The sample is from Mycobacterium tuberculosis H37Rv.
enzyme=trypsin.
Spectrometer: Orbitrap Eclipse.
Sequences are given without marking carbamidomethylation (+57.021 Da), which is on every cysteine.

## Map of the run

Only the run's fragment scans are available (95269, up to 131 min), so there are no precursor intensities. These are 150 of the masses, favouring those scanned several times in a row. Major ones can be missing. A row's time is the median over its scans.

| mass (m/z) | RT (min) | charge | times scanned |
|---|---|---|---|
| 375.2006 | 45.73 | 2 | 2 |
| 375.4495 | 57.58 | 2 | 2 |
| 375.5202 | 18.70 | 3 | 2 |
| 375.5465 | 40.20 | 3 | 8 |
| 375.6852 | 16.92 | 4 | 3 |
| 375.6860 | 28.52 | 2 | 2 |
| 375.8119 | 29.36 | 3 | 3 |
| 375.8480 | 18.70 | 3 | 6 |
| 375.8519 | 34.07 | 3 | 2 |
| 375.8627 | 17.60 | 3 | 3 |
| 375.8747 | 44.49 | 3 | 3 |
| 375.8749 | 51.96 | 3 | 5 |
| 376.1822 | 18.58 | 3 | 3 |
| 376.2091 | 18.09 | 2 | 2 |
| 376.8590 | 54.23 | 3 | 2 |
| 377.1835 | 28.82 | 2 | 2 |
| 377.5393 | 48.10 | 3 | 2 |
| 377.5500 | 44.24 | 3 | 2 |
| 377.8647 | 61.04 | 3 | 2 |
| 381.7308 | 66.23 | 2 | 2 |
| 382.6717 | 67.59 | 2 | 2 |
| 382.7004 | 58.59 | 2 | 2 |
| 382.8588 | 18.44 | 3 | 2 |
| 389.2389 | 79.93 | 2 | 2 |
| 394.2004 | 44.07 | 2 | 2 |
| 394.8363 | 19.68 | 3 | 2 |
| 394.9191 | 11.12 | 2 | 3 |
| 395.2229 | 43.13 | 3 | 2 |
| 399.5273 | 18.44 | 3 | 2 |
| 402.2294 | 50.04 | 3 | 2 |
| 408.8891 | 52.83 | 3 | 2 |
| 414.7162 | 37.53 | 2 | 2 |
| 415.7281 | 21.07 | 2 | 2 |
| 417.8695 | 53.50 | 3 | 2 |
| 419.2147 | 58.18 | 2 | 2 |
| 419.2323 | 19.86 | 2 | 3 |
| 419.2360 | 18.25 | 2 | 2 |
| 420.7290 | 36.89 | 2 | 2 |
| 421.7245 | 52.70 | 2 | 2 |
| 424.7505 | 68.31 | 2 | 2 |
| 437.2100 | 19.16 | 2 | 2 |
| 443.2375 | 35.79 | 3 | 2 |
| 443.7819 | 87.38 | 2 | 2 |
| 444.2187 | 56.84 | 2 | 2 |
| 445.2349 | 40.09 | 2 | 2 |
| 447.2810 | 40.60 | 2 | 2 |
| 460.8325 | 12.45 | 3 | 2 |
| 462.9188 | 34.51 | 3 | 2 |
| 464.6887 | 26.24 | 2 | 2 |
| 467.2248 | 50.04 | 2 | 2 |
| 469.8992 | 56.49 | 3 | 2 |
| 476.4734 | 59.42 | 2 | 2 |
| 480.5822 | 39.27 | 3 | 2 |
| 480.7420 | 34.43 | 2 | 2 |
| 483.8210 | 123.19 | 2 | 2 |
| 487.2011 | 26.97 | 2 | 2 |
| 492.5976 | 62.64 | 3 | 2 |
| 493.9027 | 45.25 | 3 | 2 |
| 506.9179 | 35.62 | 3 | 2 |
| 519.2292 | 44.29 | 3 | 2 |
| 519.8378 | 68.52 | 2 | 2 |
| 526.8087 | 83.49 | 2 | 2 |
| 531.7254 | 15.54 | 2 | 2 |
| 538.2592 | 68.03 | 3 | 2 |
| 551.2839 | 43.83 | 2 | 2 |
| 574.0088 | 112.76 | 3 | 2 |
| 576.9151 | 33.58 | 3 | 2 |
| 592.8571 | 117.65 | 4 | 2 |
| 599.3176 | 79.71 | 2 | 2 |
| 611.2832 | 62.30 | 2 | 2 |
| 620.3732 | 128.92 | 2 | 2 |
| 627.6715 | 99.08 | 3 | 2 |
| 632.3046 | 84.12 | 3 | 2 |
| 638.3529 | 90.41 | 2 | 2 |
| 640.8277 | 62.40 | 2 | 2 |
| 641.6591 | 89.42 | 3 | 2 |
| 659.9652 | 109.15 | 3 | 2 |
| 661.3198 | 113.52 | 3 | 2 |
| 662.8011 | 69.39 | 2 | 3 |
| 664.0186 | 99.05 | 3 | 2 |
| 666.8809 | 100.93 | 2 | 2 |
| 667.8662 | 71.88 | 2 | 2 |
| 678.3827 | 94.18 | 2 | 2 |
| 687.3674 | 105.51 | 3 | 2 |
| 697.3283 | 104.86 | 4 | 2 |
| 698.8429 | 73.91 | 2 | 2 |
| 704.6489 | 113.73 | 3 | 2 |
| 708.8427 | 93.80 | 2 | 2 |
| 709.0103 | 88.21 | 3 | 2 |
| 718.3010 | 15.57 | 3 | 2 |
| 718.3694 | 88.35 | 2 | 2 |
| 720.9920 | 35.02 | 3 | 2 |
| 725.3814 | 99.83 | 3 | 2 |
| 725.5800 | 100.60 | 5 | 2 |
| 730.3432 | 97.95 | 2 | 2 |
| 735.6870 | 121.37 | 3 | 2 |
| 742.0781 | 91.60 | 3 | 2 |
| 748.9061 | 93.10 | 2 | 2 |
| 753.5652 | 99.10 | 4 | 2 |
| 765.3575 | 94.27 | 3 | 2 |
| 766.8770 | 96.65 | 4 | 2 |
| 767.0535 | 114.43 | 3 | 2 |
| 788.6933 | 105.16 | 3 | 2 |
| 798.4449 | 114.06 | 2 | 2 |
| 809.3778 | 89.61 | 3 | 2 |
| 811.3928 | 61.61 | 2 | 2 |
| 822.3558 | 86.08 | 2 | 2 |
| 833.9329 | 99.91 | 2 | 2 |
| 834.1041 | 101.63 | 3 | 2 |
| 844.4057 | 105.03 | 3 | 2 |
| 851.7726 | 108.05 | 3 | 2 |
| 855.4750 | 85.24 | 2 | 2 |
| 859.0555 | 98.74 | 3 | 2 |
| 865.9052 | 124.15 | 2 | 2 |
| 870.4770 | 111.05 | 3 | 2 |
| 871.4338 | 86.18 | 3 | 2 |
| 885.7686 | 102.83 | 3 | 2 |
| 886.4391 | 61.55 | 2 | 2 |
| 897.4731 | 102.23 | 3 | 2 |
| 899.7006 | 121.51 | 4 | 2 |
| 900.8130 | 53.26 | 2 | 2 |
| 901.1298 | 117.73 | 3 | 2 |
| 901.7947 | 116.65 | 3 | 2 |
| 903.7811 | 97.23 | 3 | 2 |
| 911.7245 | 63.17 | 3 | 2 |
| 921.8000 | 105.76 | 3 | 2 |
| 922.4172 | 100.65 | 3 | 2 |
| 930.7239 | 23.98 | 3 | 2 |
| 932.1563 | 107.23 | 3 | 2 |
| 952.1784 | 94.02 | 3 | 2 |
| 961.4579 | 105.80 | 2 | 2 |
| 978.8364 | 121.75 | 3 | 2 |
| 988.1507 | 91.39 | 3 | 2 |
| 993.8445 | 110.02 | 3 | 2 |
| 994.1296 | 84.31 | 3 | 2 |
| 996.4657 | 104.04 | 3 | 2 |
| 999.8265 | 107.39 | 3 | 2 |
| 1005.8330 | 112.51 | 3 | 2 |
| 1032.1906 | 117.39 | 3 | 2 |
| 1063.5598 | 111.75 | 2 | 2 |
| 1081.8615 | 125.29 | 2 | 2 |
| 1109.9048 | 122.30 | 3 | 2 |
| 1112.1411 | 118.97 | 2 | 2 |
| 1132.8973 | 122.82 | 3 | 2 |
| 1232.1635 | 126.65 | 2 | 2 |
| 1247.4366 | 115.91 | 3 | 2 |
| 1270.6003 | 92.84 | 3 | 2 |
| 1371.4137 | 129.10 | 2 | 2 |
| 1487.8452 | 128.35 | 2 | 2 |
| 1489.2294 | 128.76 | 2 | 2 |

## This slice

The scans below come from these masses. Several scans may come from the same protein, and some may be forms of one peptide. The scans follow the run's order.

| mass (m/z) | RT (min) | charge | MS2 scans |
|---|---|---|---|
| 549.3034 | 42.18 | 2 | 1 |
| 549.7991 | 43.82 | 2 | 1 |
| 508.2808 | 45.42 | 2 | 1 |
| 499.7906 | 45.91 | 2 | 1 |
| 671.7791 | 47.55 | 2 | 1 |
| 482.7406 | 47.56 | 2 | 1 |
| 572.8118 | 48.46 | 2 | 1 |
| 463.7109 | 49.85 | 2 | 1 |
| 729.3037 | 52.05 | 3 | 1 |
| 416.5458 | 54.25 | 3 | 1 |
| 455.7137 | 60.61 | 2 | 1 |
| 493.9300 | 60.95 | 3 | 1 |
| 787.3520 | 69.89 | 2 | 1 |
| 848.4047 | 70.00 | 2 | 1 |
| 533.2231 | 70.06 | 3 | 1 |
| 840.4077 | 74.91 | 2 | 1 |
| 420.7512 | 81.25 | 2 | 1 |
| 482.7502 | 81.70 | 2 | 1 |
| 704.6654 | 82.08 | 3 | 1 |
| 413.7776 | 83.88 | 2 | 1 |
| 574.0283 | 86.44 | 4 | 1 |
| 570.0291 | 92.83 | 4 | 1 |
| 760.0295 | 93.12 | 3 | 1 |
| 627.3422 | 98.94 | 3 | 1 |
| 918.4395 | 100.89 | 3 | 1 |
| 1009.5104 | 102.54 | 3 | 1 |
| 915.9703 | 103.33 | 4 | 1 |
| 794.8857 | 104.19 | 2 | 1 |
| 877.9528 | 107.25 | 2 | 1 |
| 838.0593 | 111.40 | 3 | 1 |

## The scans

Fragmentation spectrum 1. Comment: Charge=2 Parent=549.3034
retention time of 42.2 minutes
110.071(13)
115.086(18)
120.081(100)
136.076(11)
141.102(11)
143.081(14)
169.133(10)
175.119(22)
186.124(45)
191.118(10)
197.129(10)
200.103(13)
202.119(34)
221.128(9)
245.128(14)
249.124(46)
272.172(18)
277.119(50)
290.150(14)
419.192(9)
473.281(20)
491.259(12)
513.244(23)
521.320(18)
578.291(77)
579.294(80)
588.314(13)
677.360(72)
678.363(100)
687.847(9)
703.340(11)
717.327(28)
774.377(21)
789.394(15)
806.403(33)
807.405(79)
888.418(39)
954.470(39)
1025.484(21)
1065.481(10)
Ranking: none found
A peptide near this m/z would explain some peaks: NVSTGYHNADDALNR (3+, m/z 549.59): y1 175.119, y4 473.281, y5 588.314, y6 703.340, y7 774.377, y8 888.418

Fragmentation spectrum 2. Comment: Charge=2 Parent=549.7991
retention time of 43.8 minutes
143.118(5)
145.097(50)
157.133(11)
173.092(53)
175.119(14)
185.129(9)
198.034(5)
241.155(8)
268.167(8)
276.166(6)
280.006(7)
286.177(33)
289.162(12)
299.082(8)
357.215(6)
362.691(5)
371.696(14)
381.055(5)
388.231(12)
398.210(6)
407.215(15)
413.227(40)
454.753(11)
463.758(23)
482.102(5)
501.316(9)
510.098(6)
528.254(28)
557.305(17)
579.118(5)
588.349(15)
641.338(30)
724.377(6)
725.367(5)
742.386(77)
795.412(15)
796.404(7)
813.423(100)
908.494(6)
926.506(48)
Ranking:
  TALATLDHTR (prob. 0.99)
From: Probable acyl-CoA dehydrogenase FadE25 (fadE25, P9WQG1)
Annotation:
145.097: a2
157.133: int AL-CO
173.092: b2
175.119: y1
185.129: int AL
268.167: b3-H2O
276.166: y2
286.177: b3
357.215: b4
362.691: y6-H2O²⁺
371.696: y6²⁺
398.210: y7-H2O²⁺
407.215: y7²⁺
413.227: y3
454.753: y8-H2O²⁺
463.758: y8²⁺
528.254: y4
641.338: y5
724.377: y6-H2O
742.386: y6
795.412: y7-H2O
796.404: y7-NH3
813.423: y7
908.494: y8-H2O
926.506: y8

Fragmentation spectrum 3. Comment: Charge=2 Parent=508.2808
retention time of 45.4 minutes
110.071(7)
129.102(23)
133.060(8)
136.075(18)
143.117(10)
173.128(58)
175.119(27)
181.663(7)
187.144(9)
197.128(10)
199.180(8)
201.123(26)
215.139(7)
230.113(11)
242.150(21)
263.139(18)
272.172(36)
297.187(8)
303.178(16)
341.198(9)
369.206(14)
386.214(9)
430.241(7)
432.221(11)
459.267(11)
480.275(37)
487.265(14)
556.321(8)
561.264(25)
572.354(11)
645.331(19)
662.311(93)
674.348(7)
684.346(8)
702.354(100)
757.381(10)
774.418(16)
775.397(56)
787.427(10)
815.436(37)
Ranking:
  SLIGGTGPSAR (prob. 0.99)
From: Beta-hexosaminidase LpqI (lpqI, L7N6B0)
Annotation:
173.128: a2
175.119: y1
201.123: b2
430.241: y4
487.265: y5
645.331: y7
684.346: y8-H2O
702.354: y8
815.436: y9
Likely interfering peptide: AGLLTEEQR (2+, m/z 508.77): b3 242.150, y2 303.178, y3 432.221, y4 561.264, y5 662.311, y6 775.397

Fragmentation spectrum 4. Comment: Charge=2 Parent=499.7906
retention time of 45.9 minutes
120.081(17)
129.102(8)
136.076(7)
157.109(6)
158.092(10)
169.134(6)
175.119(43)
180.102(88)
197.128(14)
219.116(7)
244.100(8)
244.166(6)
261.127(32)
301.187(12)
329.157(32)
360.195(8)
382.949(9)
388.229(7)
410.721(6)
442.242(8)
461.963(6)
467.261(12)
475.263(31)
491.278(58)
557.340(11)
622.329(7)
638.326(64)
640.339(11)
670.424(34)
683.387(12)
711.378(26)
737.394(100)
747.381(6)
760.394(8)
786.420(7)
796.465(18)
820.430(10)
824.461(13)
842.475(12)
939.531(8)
Ranking:
  RGDLPTALR (prob. 0.99)
From: Possible lipoprotein peptidase LpqM (lpqM, P96265)
Annotation:
157.109: y1-H2O
158.092: y1-NH3
175.119: y1
329.157: b3
442.242: b4
491.278: precursor-NH3²⁺
557.340: y5
622.329: b6-H2O
640.339: b6
670.424: y6
683.387: a7
711.378: b7
796.465: a8
824.461: b8
842.475: y8
Likely interfering peptide: LM(ox)VYSAAAR (2+, m/z 499.26): b2 261.127, b3 360.195, y4 388.229, y5 475.263, y6 638.326, y7 737.394

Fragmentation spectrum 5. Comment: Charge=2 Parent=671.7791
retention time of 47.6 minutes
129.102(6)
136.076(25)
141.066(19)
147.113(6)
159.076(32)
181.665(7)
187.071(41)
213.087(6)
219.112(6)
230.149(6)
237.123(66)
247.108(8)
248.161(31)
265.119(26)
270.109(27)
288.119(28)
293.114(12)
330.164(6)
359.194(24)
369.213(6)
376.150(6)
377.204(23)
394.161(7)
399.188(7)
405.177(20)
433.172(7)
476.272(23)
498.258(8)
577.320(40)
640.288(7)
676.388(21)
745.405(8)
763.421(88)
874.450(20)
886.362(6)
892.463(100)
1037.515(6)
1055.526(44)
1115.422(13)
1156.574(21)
Ranking:
  AGVGGDMDACYAR (prob. 0.90)
From: Possible lipoprotein peptidase LpqM (lpqM, P96265)
Annotation:
136.076: imm. Y
640.288: y5
886.362: y7
1115.422: y10
Likely interfering peptide: GETYESVTVETK (2+, m/z 671.82): y1 147.113, b2 187.071, y2 248.161, b3 288.119, y3 377.204, y4 476.272, y5 577.320, y6 676.388, y7 763.421, y8 892.463, y9 1055.526, y10 1156.574

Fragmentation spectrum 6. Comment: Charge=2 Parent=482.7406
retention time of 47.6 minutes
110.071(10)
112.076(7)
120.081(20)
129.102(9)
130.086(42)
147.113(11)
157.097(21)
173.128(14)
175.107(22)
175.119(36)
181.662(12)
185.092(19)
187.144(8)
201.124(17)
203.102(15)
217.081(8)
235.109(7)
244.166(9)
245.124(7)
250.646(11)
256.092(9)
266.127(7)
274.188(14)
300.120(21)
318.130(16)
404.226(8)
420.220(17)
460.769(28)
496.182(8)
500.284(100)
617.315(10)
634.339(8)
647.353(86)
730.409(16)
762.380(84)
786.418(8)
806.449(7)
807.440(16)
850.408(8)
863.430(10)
Ranking:
  TTDFPVER (prob. 0.99)
From: Probable acyl-CoA dehydrogenase FadE25 (fadE25, P9WQG1)
Annotation:
120.081: imm. F
175.107: a2
175.119: y1
185.092: b2-H2O
203.102: b2
217.081: int TD
250.646: y4²⁺
300.120: b3-H2O
318.130: b3
500.284: y4
647.353: y5
762.380: y6
863.430: y7

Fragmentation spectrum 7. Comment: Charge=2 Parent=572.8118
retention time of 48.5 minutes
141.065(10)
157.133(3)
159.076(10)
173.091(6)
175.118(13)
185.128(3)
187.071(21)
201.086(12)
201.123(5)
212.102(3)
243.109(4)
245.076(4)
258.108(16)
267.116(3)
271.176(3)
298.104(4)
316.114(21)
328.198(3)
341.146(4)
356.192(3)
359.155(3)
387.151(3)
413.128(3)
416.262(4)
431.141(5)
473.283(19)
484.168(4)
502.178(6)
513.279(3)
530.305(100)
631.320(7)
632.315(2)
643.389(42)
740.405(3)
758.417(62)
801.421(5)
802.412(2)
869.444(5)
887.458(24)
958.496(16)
Ranking: no confident match
A peptide near this m/z would explain some peaks: ADAEDLGGGAIR (2+, m/z 572.78): y1 175.118, b2 187.071, b3 258.108, b4 387.151, y4 416.262, y5 473.283, b5 502.178, y6 530.305, y7 643.389, y8 758.417, y9 887.458, y10 958.496

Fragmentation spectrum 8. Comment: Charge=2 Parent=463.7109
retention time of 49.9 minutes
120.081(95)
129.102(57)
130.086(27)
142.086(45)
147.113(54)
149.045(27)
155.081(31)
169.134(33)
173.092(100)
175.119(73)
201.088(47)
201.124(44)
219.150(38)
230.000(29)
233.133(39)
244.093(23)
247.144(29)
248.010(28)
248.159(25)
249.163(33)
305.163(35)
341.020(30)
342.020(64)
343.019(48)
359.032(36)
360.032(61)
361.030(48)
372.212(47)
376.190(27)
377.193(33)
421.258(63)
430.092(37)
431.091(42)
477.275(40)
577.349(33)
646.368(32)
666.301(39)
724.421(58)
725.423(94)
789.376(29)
Ranking:
  M(ox)LADMAMK (prob. 0.55)
From: Probable acyl-CoA dehydrogenase FadE25 (fadE25, P9WQG1), if the peptide is right
Annotation:
129.102: y1-H2O
130.086: y1-NH3
147.113: y1
233.133: a2
666.301: y6

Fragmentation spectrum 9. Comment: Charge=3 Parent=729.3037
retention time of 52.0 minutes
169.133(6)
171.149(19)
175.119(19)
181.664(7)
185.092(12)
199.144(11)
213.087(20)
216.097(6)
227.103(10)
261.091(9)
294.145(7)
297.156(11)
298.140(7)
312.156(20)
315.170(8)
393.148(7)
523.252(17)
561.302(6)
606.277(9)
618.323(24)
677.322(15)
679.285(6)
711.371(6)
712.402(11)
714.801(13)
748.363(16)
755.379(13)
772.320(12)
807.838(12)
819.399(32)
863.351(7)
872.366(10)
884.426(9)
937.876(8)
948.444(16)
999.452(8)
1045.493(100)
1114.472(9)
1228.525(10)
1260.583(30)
Ranking:
  DPVMEADAENDDEHGSALDR (prob. 0.99)
From: Possible lipoprotein peptidase LpqM (lpqM, P96265)
Annotation:
175.119: y1
185.092: a2
213.087: b2
216.097: int GSA
294.145: b3-H2O
312.156: b3
561.302: y5
618.323: y6
679.285: y12²⁺
714.801: y13²⁺
755.379: y7
772.320: y14²⁺
807.838: y15²⁺
863.351: y16-H2O²⁺
872.366: y16²⁺
884.426: y8
937.876: y17²⁺
999.452: y9
1114.472: y10
1228.525: y11

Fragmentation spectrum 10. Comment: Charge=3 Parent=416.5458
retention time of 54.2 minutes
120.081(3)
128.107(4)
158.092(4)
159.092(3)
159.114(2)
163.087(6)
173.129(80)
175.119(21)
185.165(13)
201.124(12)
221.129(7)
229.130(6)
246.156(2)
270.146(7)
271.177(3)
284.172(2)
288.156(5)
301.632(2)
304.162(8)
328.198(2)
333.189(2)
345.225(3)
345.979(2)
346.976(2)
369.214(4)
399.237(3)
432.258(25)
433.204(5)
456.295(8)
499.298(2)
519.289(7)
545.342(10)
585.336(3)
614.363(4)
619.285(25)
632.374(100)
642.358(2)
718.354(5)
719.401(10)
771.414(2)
Ranking:
  VTSVADENVASR (prob. 0.75)
Annotation:
158.092: y1-NH3
173.129: a2
175.119: y1
201.124: b2
270.146: b3-H2O
288.156: b3
333.189: y3
369.214: b4-H2O
432.258: y4

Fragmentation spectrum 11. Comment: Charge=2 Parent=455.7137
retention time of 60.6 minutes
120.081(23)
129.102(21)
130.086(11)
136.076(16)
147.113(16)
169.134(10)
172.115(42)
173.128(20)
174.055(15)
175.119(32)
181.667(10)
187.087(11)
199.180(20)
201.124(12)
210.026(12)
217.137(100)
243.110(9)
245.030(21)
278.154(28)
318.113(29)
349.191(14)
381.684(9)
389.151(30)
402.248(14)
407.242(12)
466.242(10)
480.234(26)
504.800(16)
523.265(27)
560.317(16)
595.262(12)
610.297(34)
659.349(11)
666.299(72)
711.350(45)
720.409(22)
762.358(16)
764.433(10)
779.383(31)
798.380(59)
Ranking:
  MLADMAMK (prob. 0.99)
From: Probable acyl-CoA dehydrogenase FadE25 (fadE25, P9WQG1)
Annotation:
129.102: y1-H2O
130.086: y1-NH3
147.113: y1
217.137: a2
278.154: y2
318.113: int ADM
349.191: y3
381.684: y7-NH3²⁺
389.151: int ADMA
480.234: y4
595.262: y5
666.299: y6
762.358: y7-NH3
779.383: y7

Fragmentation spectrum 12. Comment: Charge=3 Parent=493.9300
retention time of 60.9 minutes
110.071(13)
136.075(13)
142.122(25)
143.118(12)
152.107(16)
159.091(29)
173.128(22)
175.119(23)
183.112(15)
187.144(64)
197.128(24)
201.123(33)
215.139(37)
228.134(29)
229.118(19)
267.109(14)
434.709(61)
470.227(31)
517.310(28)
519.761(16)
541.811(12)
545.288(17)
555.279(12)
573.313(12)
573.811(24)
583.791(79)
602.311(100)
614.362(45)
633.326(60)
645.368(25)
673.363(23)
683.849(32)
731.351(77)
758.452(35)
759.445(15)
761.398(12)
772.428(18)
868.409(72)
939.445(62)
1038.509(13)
Ranking:
  LTVGAVAHEGPMAAR (prob. 0.99)
From: Dihydroorotase (pyrC, P9WHL3)
Annotation:
110.071: imm. H
173.128: int TV-CO
175.119: y1
183.112: int TV-H2O
187.144: a2
197.128: b2-H2O
201.123: int TV
215.139: b2
228.134: int VGA
267.109: int HE
434.709: y8²⁺
470.227: y9²⁺
519.761: y10²⁺
545.288: y5
555.279: y11²⁺
583.791: y12²⁺
602.311: y6
633.326: y13²⁺
683.849: y14²⁺
731.351: y7
868.409: y8
939.445: y9
1038.509: y10

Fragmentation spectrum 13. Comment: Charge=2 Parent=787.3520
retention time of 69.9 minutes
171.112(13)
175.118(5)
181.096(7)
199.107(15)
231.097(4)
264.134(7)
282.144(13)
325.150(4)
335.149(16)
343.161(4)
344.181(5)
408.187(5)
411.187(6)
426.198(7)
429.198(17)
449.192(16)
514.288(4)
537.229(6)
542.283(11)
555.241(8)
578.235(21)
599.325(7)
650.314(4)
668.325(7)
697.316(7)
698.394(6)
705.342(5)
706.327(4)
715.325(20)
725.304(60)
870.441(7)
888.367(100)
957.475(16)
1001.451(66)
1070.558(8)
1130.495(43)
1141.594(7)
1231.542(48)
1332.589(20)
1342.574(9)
Ranking:
  GSPTTELYFENCR (prob. 0.99)
From: Probable acyl-CoA dehydrogenase FadE25 (fadE25, P9WQG1)
Annotation:
171.112: int PT-CO
175.118: y1
181.096: int PT-H2O
199.107: int PT
231.097: int TE
325.150: b4-H2O
335.149: y2
343.161: b4
344.181: int TEL
426.198: b5-H2O
429.198: int PTTE
449.192: y3
542.283: int PTTEL
555.241: b6-H2O
578.235: y4
668.325: b7-H2O
705.342: int PTTELY
715.325: y11²⁺
725.304: y5
888.367: y6
1001.451: y7
1130.495: y8
1231.542: y9
1332.589: y10

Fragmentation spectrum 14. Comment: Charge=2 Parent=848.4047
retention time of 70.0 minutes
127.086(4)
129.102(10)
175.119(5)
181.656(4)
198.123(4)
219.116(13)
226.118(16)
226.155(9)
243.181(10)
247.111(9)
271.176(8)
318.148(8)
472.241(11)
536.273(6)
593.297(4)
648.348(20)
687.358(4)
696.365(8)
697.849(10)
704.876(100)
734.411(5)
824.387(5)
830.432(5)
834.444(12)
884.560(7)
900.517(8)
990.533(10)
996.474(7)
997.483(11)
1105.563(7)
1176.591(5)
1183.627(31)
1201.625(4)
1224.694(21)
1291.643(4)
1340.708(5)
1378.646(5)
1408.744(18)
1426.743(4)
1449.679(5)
Ranking:
  M(ox)VASDADGVSVPAGFTR (prob. 0.99)
From: Possible lipoprotein peptidase LpqM (lpqM, P96265)
Annotation:
175.119: y1
219.116: a2
226.118: int PAG
247.111: b2
318.148: b3
648.348: y6
834.444: y8
990.533: y10
1105.563: y11
1176.591: y12
1291.643: y13
1378.646: y14
1449.679: y15

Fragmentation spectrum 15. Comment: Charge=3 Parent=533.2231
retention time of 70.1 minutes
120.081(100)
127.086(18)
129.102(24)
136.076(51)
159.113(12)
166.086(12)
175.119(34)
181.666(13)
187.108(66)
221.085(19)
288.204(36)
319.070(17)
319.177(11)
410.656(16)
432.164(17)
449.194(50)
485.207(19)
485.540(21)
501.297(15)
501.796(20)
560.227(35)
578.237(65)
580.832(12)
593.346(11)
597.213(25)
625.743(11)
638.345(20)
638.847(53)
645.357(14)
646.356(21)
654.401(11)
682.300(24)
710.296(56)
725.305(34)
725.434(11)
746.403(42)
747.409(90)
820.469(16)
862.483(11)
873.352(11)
Relative to scan 13, this peptide measures about 23.96 Da heavier. The peaks in common include that scan's y1, y3, y4 and y5.
Ranking:
  GSPTTELYFENCR + an aluminium ion in place of three protons (+23.958 Da) (site open) (prob. 0.90)
From: Probable acyl-CoA dehydrogenase FadE25 (fadE25, P9WQG1)
Annotation:
120.081: imm. F
136.076: imm. Y
175.119: y1
432.164: y3-NH3
449.194: y3
485.207: y11³⁺
485.540: y11³⁺ M+1
560.227: y4-H2O
578.237: y4
597.213: b6
682.300: a7
710.296: b7
725.305: y5
873.352: b8

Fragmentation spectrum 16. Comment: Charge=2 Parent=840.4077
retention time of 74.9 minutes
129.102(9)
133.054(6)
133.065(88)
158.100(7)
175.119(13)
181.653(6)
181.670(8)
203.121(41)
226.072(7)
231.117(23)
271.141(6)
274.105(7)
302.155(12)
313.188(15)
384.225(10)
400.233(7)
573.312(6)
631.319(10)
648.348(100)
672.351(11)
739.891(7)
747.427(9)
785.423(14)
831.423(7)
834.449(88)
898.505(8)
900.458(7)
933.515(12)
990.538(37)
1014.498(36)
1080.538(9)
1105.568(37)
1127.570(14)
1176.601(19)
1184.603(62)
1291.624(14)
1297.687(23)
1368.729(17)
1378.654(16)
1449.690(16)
Compared with scan 14, this peptide measures about 15.99 Da lighter. The peaks in common include that scan's y6, y8, y10, y11, y12, y13, y14 and y15. Moved by the same mass: that scan's b2 to 231.117, b3 to 302.155.
Ranking:
  MVASDADGVSVPAGFTR (prob. 0.99)
From: Possible lipoprotein peptidase LpqM (lpqM, P96265)
Annotation:
175.119: y1
203.121: a2
231.117: b2
274.105: int ASD
302.155: b3
631.319: y6-NH3
648.348: y6
747.427: y7
834.449: y8
933.515: y9
990.538: y10
1105.568: y11
1176.601: y12
1291.624: y13
1378.654: y14
1449.690: y15
Likely interfering peptide: LAQALGINDLGNTPQR (2+, m/z 840.95): b3 313.188, b4 384.225, y3 400.233, y7 785.423, y8 900.458, y9 1014.498, y11 1184.603, y12 1297.687, y13 1368.729

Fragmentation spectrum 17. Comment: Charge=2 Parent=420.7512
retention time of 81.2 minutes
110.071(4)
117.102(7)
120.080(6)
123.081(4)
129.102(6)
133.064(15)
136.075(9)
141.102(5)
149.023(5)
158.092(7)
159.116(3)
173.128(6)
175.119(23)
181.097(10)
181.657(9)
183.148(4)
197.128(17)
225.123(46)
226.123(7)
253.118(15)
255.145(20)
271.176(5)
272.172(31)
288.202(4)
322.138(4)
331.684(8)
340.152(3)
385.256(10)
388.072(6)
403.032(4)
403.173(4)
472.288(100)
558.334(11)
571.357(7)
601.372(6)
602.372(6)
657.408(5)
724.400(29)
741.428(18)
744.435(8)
Ranking: unassigned

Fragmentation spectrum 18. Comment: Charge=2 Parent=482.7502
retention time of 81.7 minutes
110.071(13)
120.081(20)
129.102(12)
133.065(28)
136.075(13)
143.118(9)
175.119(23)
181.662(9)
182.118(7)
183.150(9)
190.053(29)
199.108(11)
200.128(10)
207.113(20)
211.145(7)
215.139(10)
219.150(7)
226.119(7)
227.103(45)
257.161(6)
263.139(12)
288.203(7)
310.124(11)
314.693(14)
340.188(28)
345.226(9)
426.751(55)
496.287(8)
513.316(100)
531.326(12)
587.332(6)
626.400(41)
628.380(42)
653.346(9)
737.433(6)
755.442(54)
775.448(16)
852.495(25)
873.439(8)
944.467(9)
Ranking:
  (ac)-M(ox)FPGSVIR (prob. 0.99)
From: Phthiocerol/phthiodiolone dimycocerosyl transferase (papA5, P9WIN5)
Annotation:
120.081: imm. F
175.119: y1
190.053: b1
257.161: y5-H2O²⁺
288.203: y2
314.693: y6²⁺
513.316: y5-H2O
531.326: y5
628.380: y6
775.448: y7
Likely interfering peptide: LPEIPQLR (2+, m/z 483.29): b2 211.145, b3 340.188, y5 626.400, y6 755.442, y7 852.495

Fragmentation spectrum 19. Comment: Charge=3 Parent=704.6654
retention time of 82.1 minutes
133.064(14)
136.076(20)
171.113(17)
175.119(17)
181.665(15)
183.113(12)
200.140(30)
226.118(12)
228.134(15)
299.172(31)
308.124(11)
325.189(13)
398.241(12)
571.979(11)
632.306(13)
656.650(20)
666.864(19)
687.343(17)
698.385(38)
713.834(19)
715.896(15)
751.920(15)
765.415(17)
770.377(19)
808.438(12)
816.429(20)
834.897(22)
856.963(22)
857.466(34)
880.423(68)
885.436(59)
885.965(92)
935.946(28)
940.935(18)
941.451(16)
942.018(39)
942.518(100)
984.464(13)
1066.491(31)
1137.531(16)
Ranking:
  GSPTTELYFENCRIPGDR (prob. 0.90)
From: Probable acyl-CoA dehydrogenase FadE25 (fadE25, P9WQG1)
Annotation:
136.076: imm. Y
175.119: y1
632.306: y10²⁺
656.650: y16³⁺
713.834: y11²⁺
770.377: y12²⁺
834.897: b14²⁺
885.436: y14²⁺
935.946: y15²⁺
984.464: y16²⁺

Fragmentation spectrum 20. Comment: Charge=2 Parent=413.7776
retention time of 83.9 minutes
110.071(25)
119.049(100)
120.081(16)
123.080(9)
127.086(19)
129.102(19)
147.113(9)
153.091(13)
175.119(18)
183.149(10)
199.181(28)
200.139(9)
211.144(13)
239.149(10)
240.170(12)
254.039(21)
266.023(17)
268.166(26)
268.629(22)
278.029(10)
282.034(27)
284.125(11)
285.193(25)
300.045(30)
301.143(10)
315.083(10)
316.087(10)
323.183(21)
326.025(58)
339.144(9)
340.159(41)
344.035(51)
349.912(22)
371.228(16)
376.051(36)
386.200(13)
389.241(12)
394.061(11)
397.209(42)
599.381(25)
Ranking: unassigned

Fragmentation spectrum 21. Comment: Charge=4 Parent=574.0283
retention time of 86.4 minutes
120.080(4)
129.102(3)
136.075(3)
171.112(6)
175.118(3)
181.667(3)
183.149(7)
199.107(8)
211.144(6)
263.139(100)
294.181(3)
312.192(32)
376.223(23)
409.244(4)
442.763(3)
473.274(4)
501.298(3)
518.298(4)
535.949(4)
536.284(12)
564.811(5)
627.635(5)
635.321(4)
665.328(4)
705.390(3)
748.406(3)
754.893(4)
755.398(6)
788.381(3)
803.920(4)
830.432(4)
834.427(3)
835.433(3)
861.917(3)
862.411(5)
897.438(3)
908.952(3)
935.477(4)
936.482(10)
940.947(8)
Ranking:
  GANGISAFM(ox)VHKDDEGFTVGPK (prob. 0.90)
From: Probable acyl-CoA dehydrogenase FadE25 (fadE25, P9WQG1)
Annotation:
120.080: imm. F
129.102: y1-H2O
501.298: y5
627.635: y17³⁺
665.328: y12²⁺
705.390: y7
788.381: y14²⁺
834.427: y8
861.917: y15²⁺
862.411: y15²⁺ M+1
897.438: y16²⁺
908.952: y17-CH4SO²⁺
940.947: y17²⁺

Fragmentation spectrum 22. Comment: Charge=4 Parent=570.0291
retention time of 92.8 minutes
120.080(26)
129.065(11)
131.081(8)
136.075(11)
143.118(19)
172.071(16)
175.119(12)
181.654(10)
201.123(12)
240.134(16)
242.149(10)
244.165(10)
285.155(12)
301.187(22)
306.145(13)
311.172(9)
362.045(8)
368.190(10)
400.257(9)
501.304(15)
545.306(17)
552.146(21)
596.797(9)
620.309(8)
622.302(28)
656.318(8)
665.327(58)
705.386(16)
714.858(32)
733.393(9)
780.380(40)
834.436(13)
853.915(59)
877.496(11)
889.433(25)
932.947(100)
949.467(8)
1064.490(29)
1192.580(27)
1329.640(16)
Relative to scan 21, the neutral mass is about 16.00 Da lighter. The peaks in common include that scan's y5, y7, y8 and y12²⁺. Shifted by that mass, divided by the ion's charge: that scan's y14²⁺ to 780.380, y15²⁺ to 853.915, y16²⁺ to 889.433, y17²⁺ to 932.947, y17³⁺ to 622.302.
Ranking:
  GANGISAFMVHKDDEGFTVGPK (prob. 0.99)
From: Probable acyl-CoA dehydrogenase FadE25 (fadE25, P9WQG1)
Annotation:
120.080: imm. F
129.065: b2
172.071: int NG
201.123: int IS
242.149: y5-H2O²⁺
244.165: y2
285.155: int NGI
301.187: y3
306.145: int SAF
400.257: y4
501.304: y5
596.797: y11²⁺
622.302: y17³⁺
656.318: b13-NH3²⁺
665.327: y12²⁺
705.386: y7
714.858: y13²⁺
780.380: y14²⁺
834.436: y8
853.915: y15²⁺
889.433: y16²⁺
932.947: y17²⁺
949.467: y9
1064.490: y10
1192.580: y11
1329.640: y12

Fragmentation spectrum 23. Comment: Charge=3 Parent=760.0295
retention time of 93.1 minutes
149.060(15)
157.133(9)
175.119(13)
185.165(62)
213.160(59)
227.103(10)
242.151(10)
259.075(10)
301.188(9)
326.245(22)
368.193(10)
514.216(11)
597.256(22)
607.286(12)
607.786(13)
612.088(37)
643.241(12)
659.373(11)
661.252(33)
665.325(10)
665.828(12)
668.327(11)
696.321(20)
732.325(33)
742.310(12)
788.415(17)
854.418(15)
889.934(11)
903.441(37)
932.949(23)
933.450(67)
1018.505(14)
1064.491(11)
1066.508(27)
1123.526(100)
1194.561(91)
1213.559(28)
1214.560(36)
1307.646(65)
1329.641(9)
Ranking: none found

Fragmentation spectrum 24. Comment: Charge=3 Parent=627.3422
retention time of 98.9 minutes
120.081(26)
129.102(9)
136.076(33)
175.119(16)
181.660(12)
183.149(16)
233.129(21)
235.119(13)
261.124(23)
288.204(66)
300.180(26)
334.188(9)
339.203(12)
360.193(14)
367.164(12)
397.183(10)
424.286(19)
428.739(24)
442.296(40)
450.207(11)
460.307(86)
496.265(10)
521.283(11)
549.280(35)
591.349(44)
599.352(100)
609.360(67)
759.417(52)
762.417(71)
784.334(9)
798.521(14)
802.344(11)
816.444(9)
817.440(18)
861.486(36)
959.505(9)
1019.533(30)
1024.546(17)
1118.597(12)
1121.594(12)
Ranking:
  NTPHVPIPYVYPVDLR (prob. 0.99)
From: Phthiocerol/phthiodiolone dimycocerosyl transferase (papA5, P9WIN5)
Annotation:
136.076: imm. Y
175.119: y1
233.129: int PY-CO
235.119: int PH
261.124: int PY
288.204: y2
300.180: y5²⁺
334.188: int PHV
360.193: int PYV
428.739: b8²⁺
450.207: b4
521.283: a5
549.280: b5
599.352: y5
759.417: b7
762.417: y6
861.486: y7
1019.533: b9
1024.546: y8
1118.597: b10
1121.594: y9

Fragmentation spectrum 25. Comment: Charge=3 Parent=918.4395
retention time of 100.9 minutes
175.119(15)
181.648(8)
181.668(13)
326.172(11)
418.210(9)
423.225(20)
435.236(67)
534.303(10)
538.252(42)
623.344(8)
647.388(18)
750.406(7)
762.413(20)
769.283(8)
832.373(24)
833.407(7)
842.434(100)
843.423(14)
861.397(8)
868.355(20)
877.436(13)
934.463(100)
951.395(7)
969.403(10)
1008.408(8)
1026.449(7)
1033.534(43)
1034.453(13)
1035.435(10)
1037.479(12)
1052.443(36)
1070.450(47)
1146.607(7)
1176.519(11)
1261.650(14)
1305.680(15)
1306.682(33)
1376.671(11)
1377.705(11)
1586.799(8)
Ranking:
  GSGDSHNGGVTTPPLDDLVGDDLVPYR (prob. 0.99)
From: Beta-hexosaminidase LpqI (lpqI, L7N6B0)
Annotation:
175.119: y1
326.172: int PLD
418.210: y3-NH3
423.225: int PPLD
435.236: y3
534.303: y4
538.252: int PPLDD
647.388: y5
762.413: y6
769.283: b9
842.434: y15²⁺
868.355: b10
877.436: y7
934.463: y8
951.395: b11-H2O
969.403: b11
1033.534: y9
1052.443: b12-H2O
1070.450: b12
1146.607: y10
1261.650: y11
1376.671: y12
1586.799: y14

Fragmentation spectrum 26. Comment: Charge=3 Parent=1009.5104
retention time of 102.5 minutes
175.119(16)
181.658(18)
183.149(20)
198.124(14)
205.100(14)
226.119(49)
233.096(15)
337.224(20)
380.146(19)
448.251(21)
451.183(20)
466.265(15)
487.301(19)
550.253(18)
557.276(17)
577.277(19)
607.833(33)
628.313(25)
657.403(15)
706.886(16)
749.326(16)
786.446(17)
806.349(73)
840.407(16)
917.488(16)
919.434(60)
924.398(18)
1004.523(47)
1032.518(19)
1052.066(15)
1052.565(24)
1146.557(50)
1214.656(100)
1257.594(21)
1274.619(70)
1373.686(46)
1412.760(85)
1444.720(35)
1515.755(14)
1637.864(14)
Ranking:
  YTDAVTTGDPGPITPQPTPLSMEAVLAQR (prob. 0.90)
From: Phthiocerol/phthiodiolone dimycocerosyl transferase (papA5, P9WIN5)
Annotation:
175.119: y1
198.124: int PQ-CO
226.119: int PQ
380.146: b3
451.183: b4
466.265: int PGPIT
487.301: y4
550.253: b5
607.833: y11²⁺
657.403: y6
706.886: y13²⁺
786.446: y7
917.488: y8
924.398: b9
1004.523: y9
1052.066: y20²⁺
1052.565: y20²⁺ M+1
1214.656: y11
1412.760: y13
1637.864: y15
Likely interfering peptide: TMVATAAVQNLLGGDEAMAR (2+, m/z 1010.00): b2 233.096, y5 577.277, y7 749.326, y8 806.349, y9 919.434, y10 1032.518, y11 1146.557, y12 1274.619, y13 1373.686, y14 1444.720, y15 1515.755

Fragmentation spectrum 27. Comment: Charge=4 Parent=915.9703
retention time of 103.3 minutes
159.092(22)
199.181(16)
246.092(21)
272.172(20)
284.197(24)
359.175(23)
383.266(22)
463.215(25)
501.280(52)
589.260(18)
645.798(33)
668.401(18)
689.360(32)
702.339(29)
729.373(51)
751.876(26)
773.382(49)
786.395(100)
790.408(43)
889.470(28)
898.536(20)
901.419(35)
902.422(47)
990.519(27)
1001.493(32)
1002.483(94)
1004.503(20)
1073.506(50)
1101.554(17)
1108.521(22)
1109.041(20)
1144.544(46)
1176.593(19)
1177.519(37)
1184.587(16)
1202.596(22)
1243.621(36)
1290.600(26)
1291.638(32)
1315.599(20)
Ranking:
  LPDQGRPLEVGEPANLTVVDPDATWTVTGADLASR (prob. 0.60)
From: Dihydroorotase (pyrC, P9WHL3), if the peptide is right
Annotation:
159.092: imm. W
689.360: y7
773.382: y8-NH3
790.408: y8
889.470: y9
990.519: y10
1101.554: y21²⁺
1176.593: y11
1291.638: b12
Likely interfering peptide: NM(ox)ITGAAQMDGAILVVAATDGPMPQTR (3+, m/z 915.78): y4 501.280, y6 729.373, y7 786.395, y8 901.419, y10 1073.506, y11 1144.544

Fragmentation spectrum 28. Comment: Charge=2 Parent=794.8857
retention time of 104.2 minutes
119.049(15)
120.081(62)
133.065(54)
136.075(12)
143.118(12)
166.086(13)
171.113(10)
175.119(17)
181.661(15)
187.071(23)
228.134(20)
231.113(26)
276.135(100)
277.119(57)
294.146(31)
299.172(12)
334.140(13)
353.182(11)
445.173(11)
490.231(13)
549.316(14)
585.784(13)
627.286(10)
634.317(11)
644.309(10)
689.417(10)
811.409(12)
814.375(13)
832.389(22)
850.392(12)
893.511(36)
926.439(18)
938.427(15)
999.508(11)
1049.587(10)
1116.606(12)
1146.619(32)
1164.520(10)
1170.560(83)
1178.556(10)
Ranking:
  QFGESISTFQAVQF (prob. 0.85)
From: Probable acyl-CoA dehydrogenase FadE25 (fadE25, P9WQG1)
Annotation:
120.081: imm. F
166.086: y1
276.135: b2
277.119: y2-NH3
294.146: y2
299.172: int QAV
334.140: int FGE
445.173: b4-NH3
644.309: b6-H2O
832.389: b8-H2O
850.392: b8
1178.556: b11-H2O

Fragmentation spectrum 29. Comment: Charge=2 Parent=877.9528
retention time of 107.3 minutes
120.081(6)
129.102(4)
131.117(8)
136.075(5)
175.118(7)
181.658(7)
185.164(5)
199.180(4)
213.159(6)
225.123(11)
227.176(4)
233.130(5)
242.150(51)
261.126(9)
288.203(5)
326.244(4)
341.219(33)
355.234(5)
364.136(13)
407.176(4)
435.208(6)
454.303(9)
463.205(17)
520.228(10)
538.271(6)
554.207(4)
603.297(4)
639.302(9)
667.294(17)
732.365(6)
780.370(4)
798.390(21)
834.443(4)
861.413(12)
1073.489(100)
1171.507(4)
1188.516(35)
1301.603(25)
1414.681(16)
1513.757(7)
Ranking:
  LQVLLDPDEWEELR (prob. 0.99)
From: Putative antitoxin VapB13 (vapB13, P9WJ51)
Annotation:
175.118: y1
185.164: int VL-CO
199.180: int LL-CO
213.159: int VL
225.123: b2-NH3
227.176: int LL
242.150: b2
288.203: y2
326.244: int VLL
341.219: b3
454.303: b4
732.365: y5
861.413: y6
1073.489: y8
1188.516: y9
1301.603: y10
1414.681: y11
1513.757: y12

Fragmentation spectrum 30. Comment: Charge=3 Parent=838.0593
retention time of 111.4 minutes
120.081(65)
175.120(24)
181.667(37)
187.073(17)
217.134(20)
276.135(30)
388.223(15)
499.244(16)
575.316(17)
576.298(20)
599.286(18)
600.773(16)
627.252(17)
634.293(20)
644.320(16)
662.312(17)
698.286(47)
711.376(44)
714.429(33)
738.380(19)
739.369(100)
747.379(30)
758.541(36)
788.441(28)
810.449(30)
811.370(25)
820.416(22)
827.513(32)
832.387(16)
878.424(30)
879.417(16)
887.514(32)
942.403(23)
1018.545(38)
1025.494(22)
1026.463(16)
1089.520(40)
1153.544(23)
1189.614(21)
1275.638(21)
Ranking:
  QFGESISTFQAVQFMLADM(ox)AM(ox)K (prob. 0.90)
From: Probable acyl-CoA dehydrogenase FadE25 (fadE25, P9WQG1)
Annotation:
120.081: imm. F
276.135: b2
627.252: y5
662.312: b6
698.286: y6
811.370: y7
832.387: precursor-NH3³⁺
942.403: y8
1153.544: y10-CH4SO

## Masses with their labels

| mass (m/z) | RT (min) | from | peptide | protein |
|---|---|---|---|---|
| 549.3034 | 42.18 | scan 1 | no label | - |
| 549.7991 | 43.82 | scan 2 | TALATLDHTR | fadE25 |
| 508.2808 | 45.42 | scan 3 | SLIGGTGPSAR | lpqI |
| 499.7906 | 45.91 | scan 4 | RGDLPTALR | lpqM |
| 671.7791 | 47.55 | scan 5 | AGVGGDMDACYAR | lpqM |
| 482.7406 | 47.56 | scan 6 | TTDFPVER | fadE25 |
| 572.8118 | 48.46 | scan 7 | no label | - |
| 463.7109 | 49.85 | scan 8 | M(ox)LADMAMK (uncertain) | fadE25, if the peptide is right |
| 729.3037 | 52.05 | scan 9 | DPVMEADAENDDEHGSALDR | lpqM |
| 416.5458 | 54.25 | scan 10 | VTSVADENVASR (uncertain) | - |
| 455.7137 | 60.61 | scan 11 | MLADMAMK | fadE25 |
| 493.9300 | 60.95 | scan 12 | LTVGAVAHEGPMAAR | pyrC |
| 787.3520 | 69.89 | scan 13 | GSPTTELYFENCR | fadE25 |
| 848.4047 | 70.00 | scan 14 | M(ox)VASDADGVSVPAGFTR | lpqM |
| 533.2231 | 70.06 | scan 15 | GSPTTELYFENCR + an aluminium ion in place of three protons (+23.958 Da) (site open) | fadE25 |
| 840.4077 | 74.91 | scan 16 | MVASDADGVSVPAGFTR | lpqM |
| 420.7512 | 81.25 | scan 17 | no label | - |
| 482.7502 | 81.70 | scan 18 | (ac)-M(ox)FPGSVIR | papA5 |
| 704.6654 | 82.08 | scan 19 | GSPTTELYFENCRIPGDR | fadE25 |
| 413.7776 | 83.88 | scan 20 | no label | - |
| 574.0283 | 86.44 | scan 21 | GANGISAFM(ox)VHKDDEGFTVGPK | fadE25 |
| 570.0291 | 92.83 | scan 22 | GANGISAFMVHKDDEGFTVGPK | fadE25 |
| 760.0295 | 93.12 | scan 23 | no label | - |
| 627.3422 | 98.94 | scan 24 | NTPHVPIPYVYPVDLR | papA5 |
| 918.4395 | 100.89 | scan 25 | GSGDSHNGGVTTPPLDDLVGDDLVPYR | lpqI |
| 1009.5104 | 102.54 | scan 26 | YTDAVTTGDPGPITPQPTPLSMEAVLAQR | papA5 |
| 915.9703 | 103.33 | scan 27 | LPDQGRPLEVGEPANLTVVDPDATWTVTGADLASR (uncertain) | pyrC, if the peptide is right |
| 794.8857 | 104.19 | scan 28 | QFGESISTFQAVQF | fadE25 |
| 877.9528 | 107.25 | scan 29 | LQVLLDPDEWEELR | vapB13 |
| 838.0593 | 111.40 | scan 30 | QFGESISTFQAVQFMLADM(ox)AM(ox)K | fadE25 |

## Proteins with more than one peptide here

- Scans 2, 6, 11, 13, 15, 19, 21, 22, 28 and 30: 8 peptides of Probable acyl-CoA dehydrogenase FadE25 (fadE25, P9WQG1). These scans cover residues 186-207, 215-232, 243-252, 279-300 and 354-361 of its 389 residues. Scan 8 may belong here too.
- Scans 3 and 25: 2 peptides of Beta-hexosaminidase LpqI (lpqI, L7N6B0). These scans cover residues 134-144 and 231-257 of its 388 residues.
- Scans 4, 5, 9, 14 and 16: 4 peptides of Possible lipoprotein peptidase LpqM (lpqM, P96265). These scans cover residues 245-264, 291-299, 461-477 and 483-495 of its 498 residues.
- Scans 18, 24 and 26: 3 peptides of Phthiocerol/phthiodiolone dimycocerosyl transferase (papA5, P9WIN5). These scans cover residues 1-8, 143-171 and 254-269 of its 422 residues.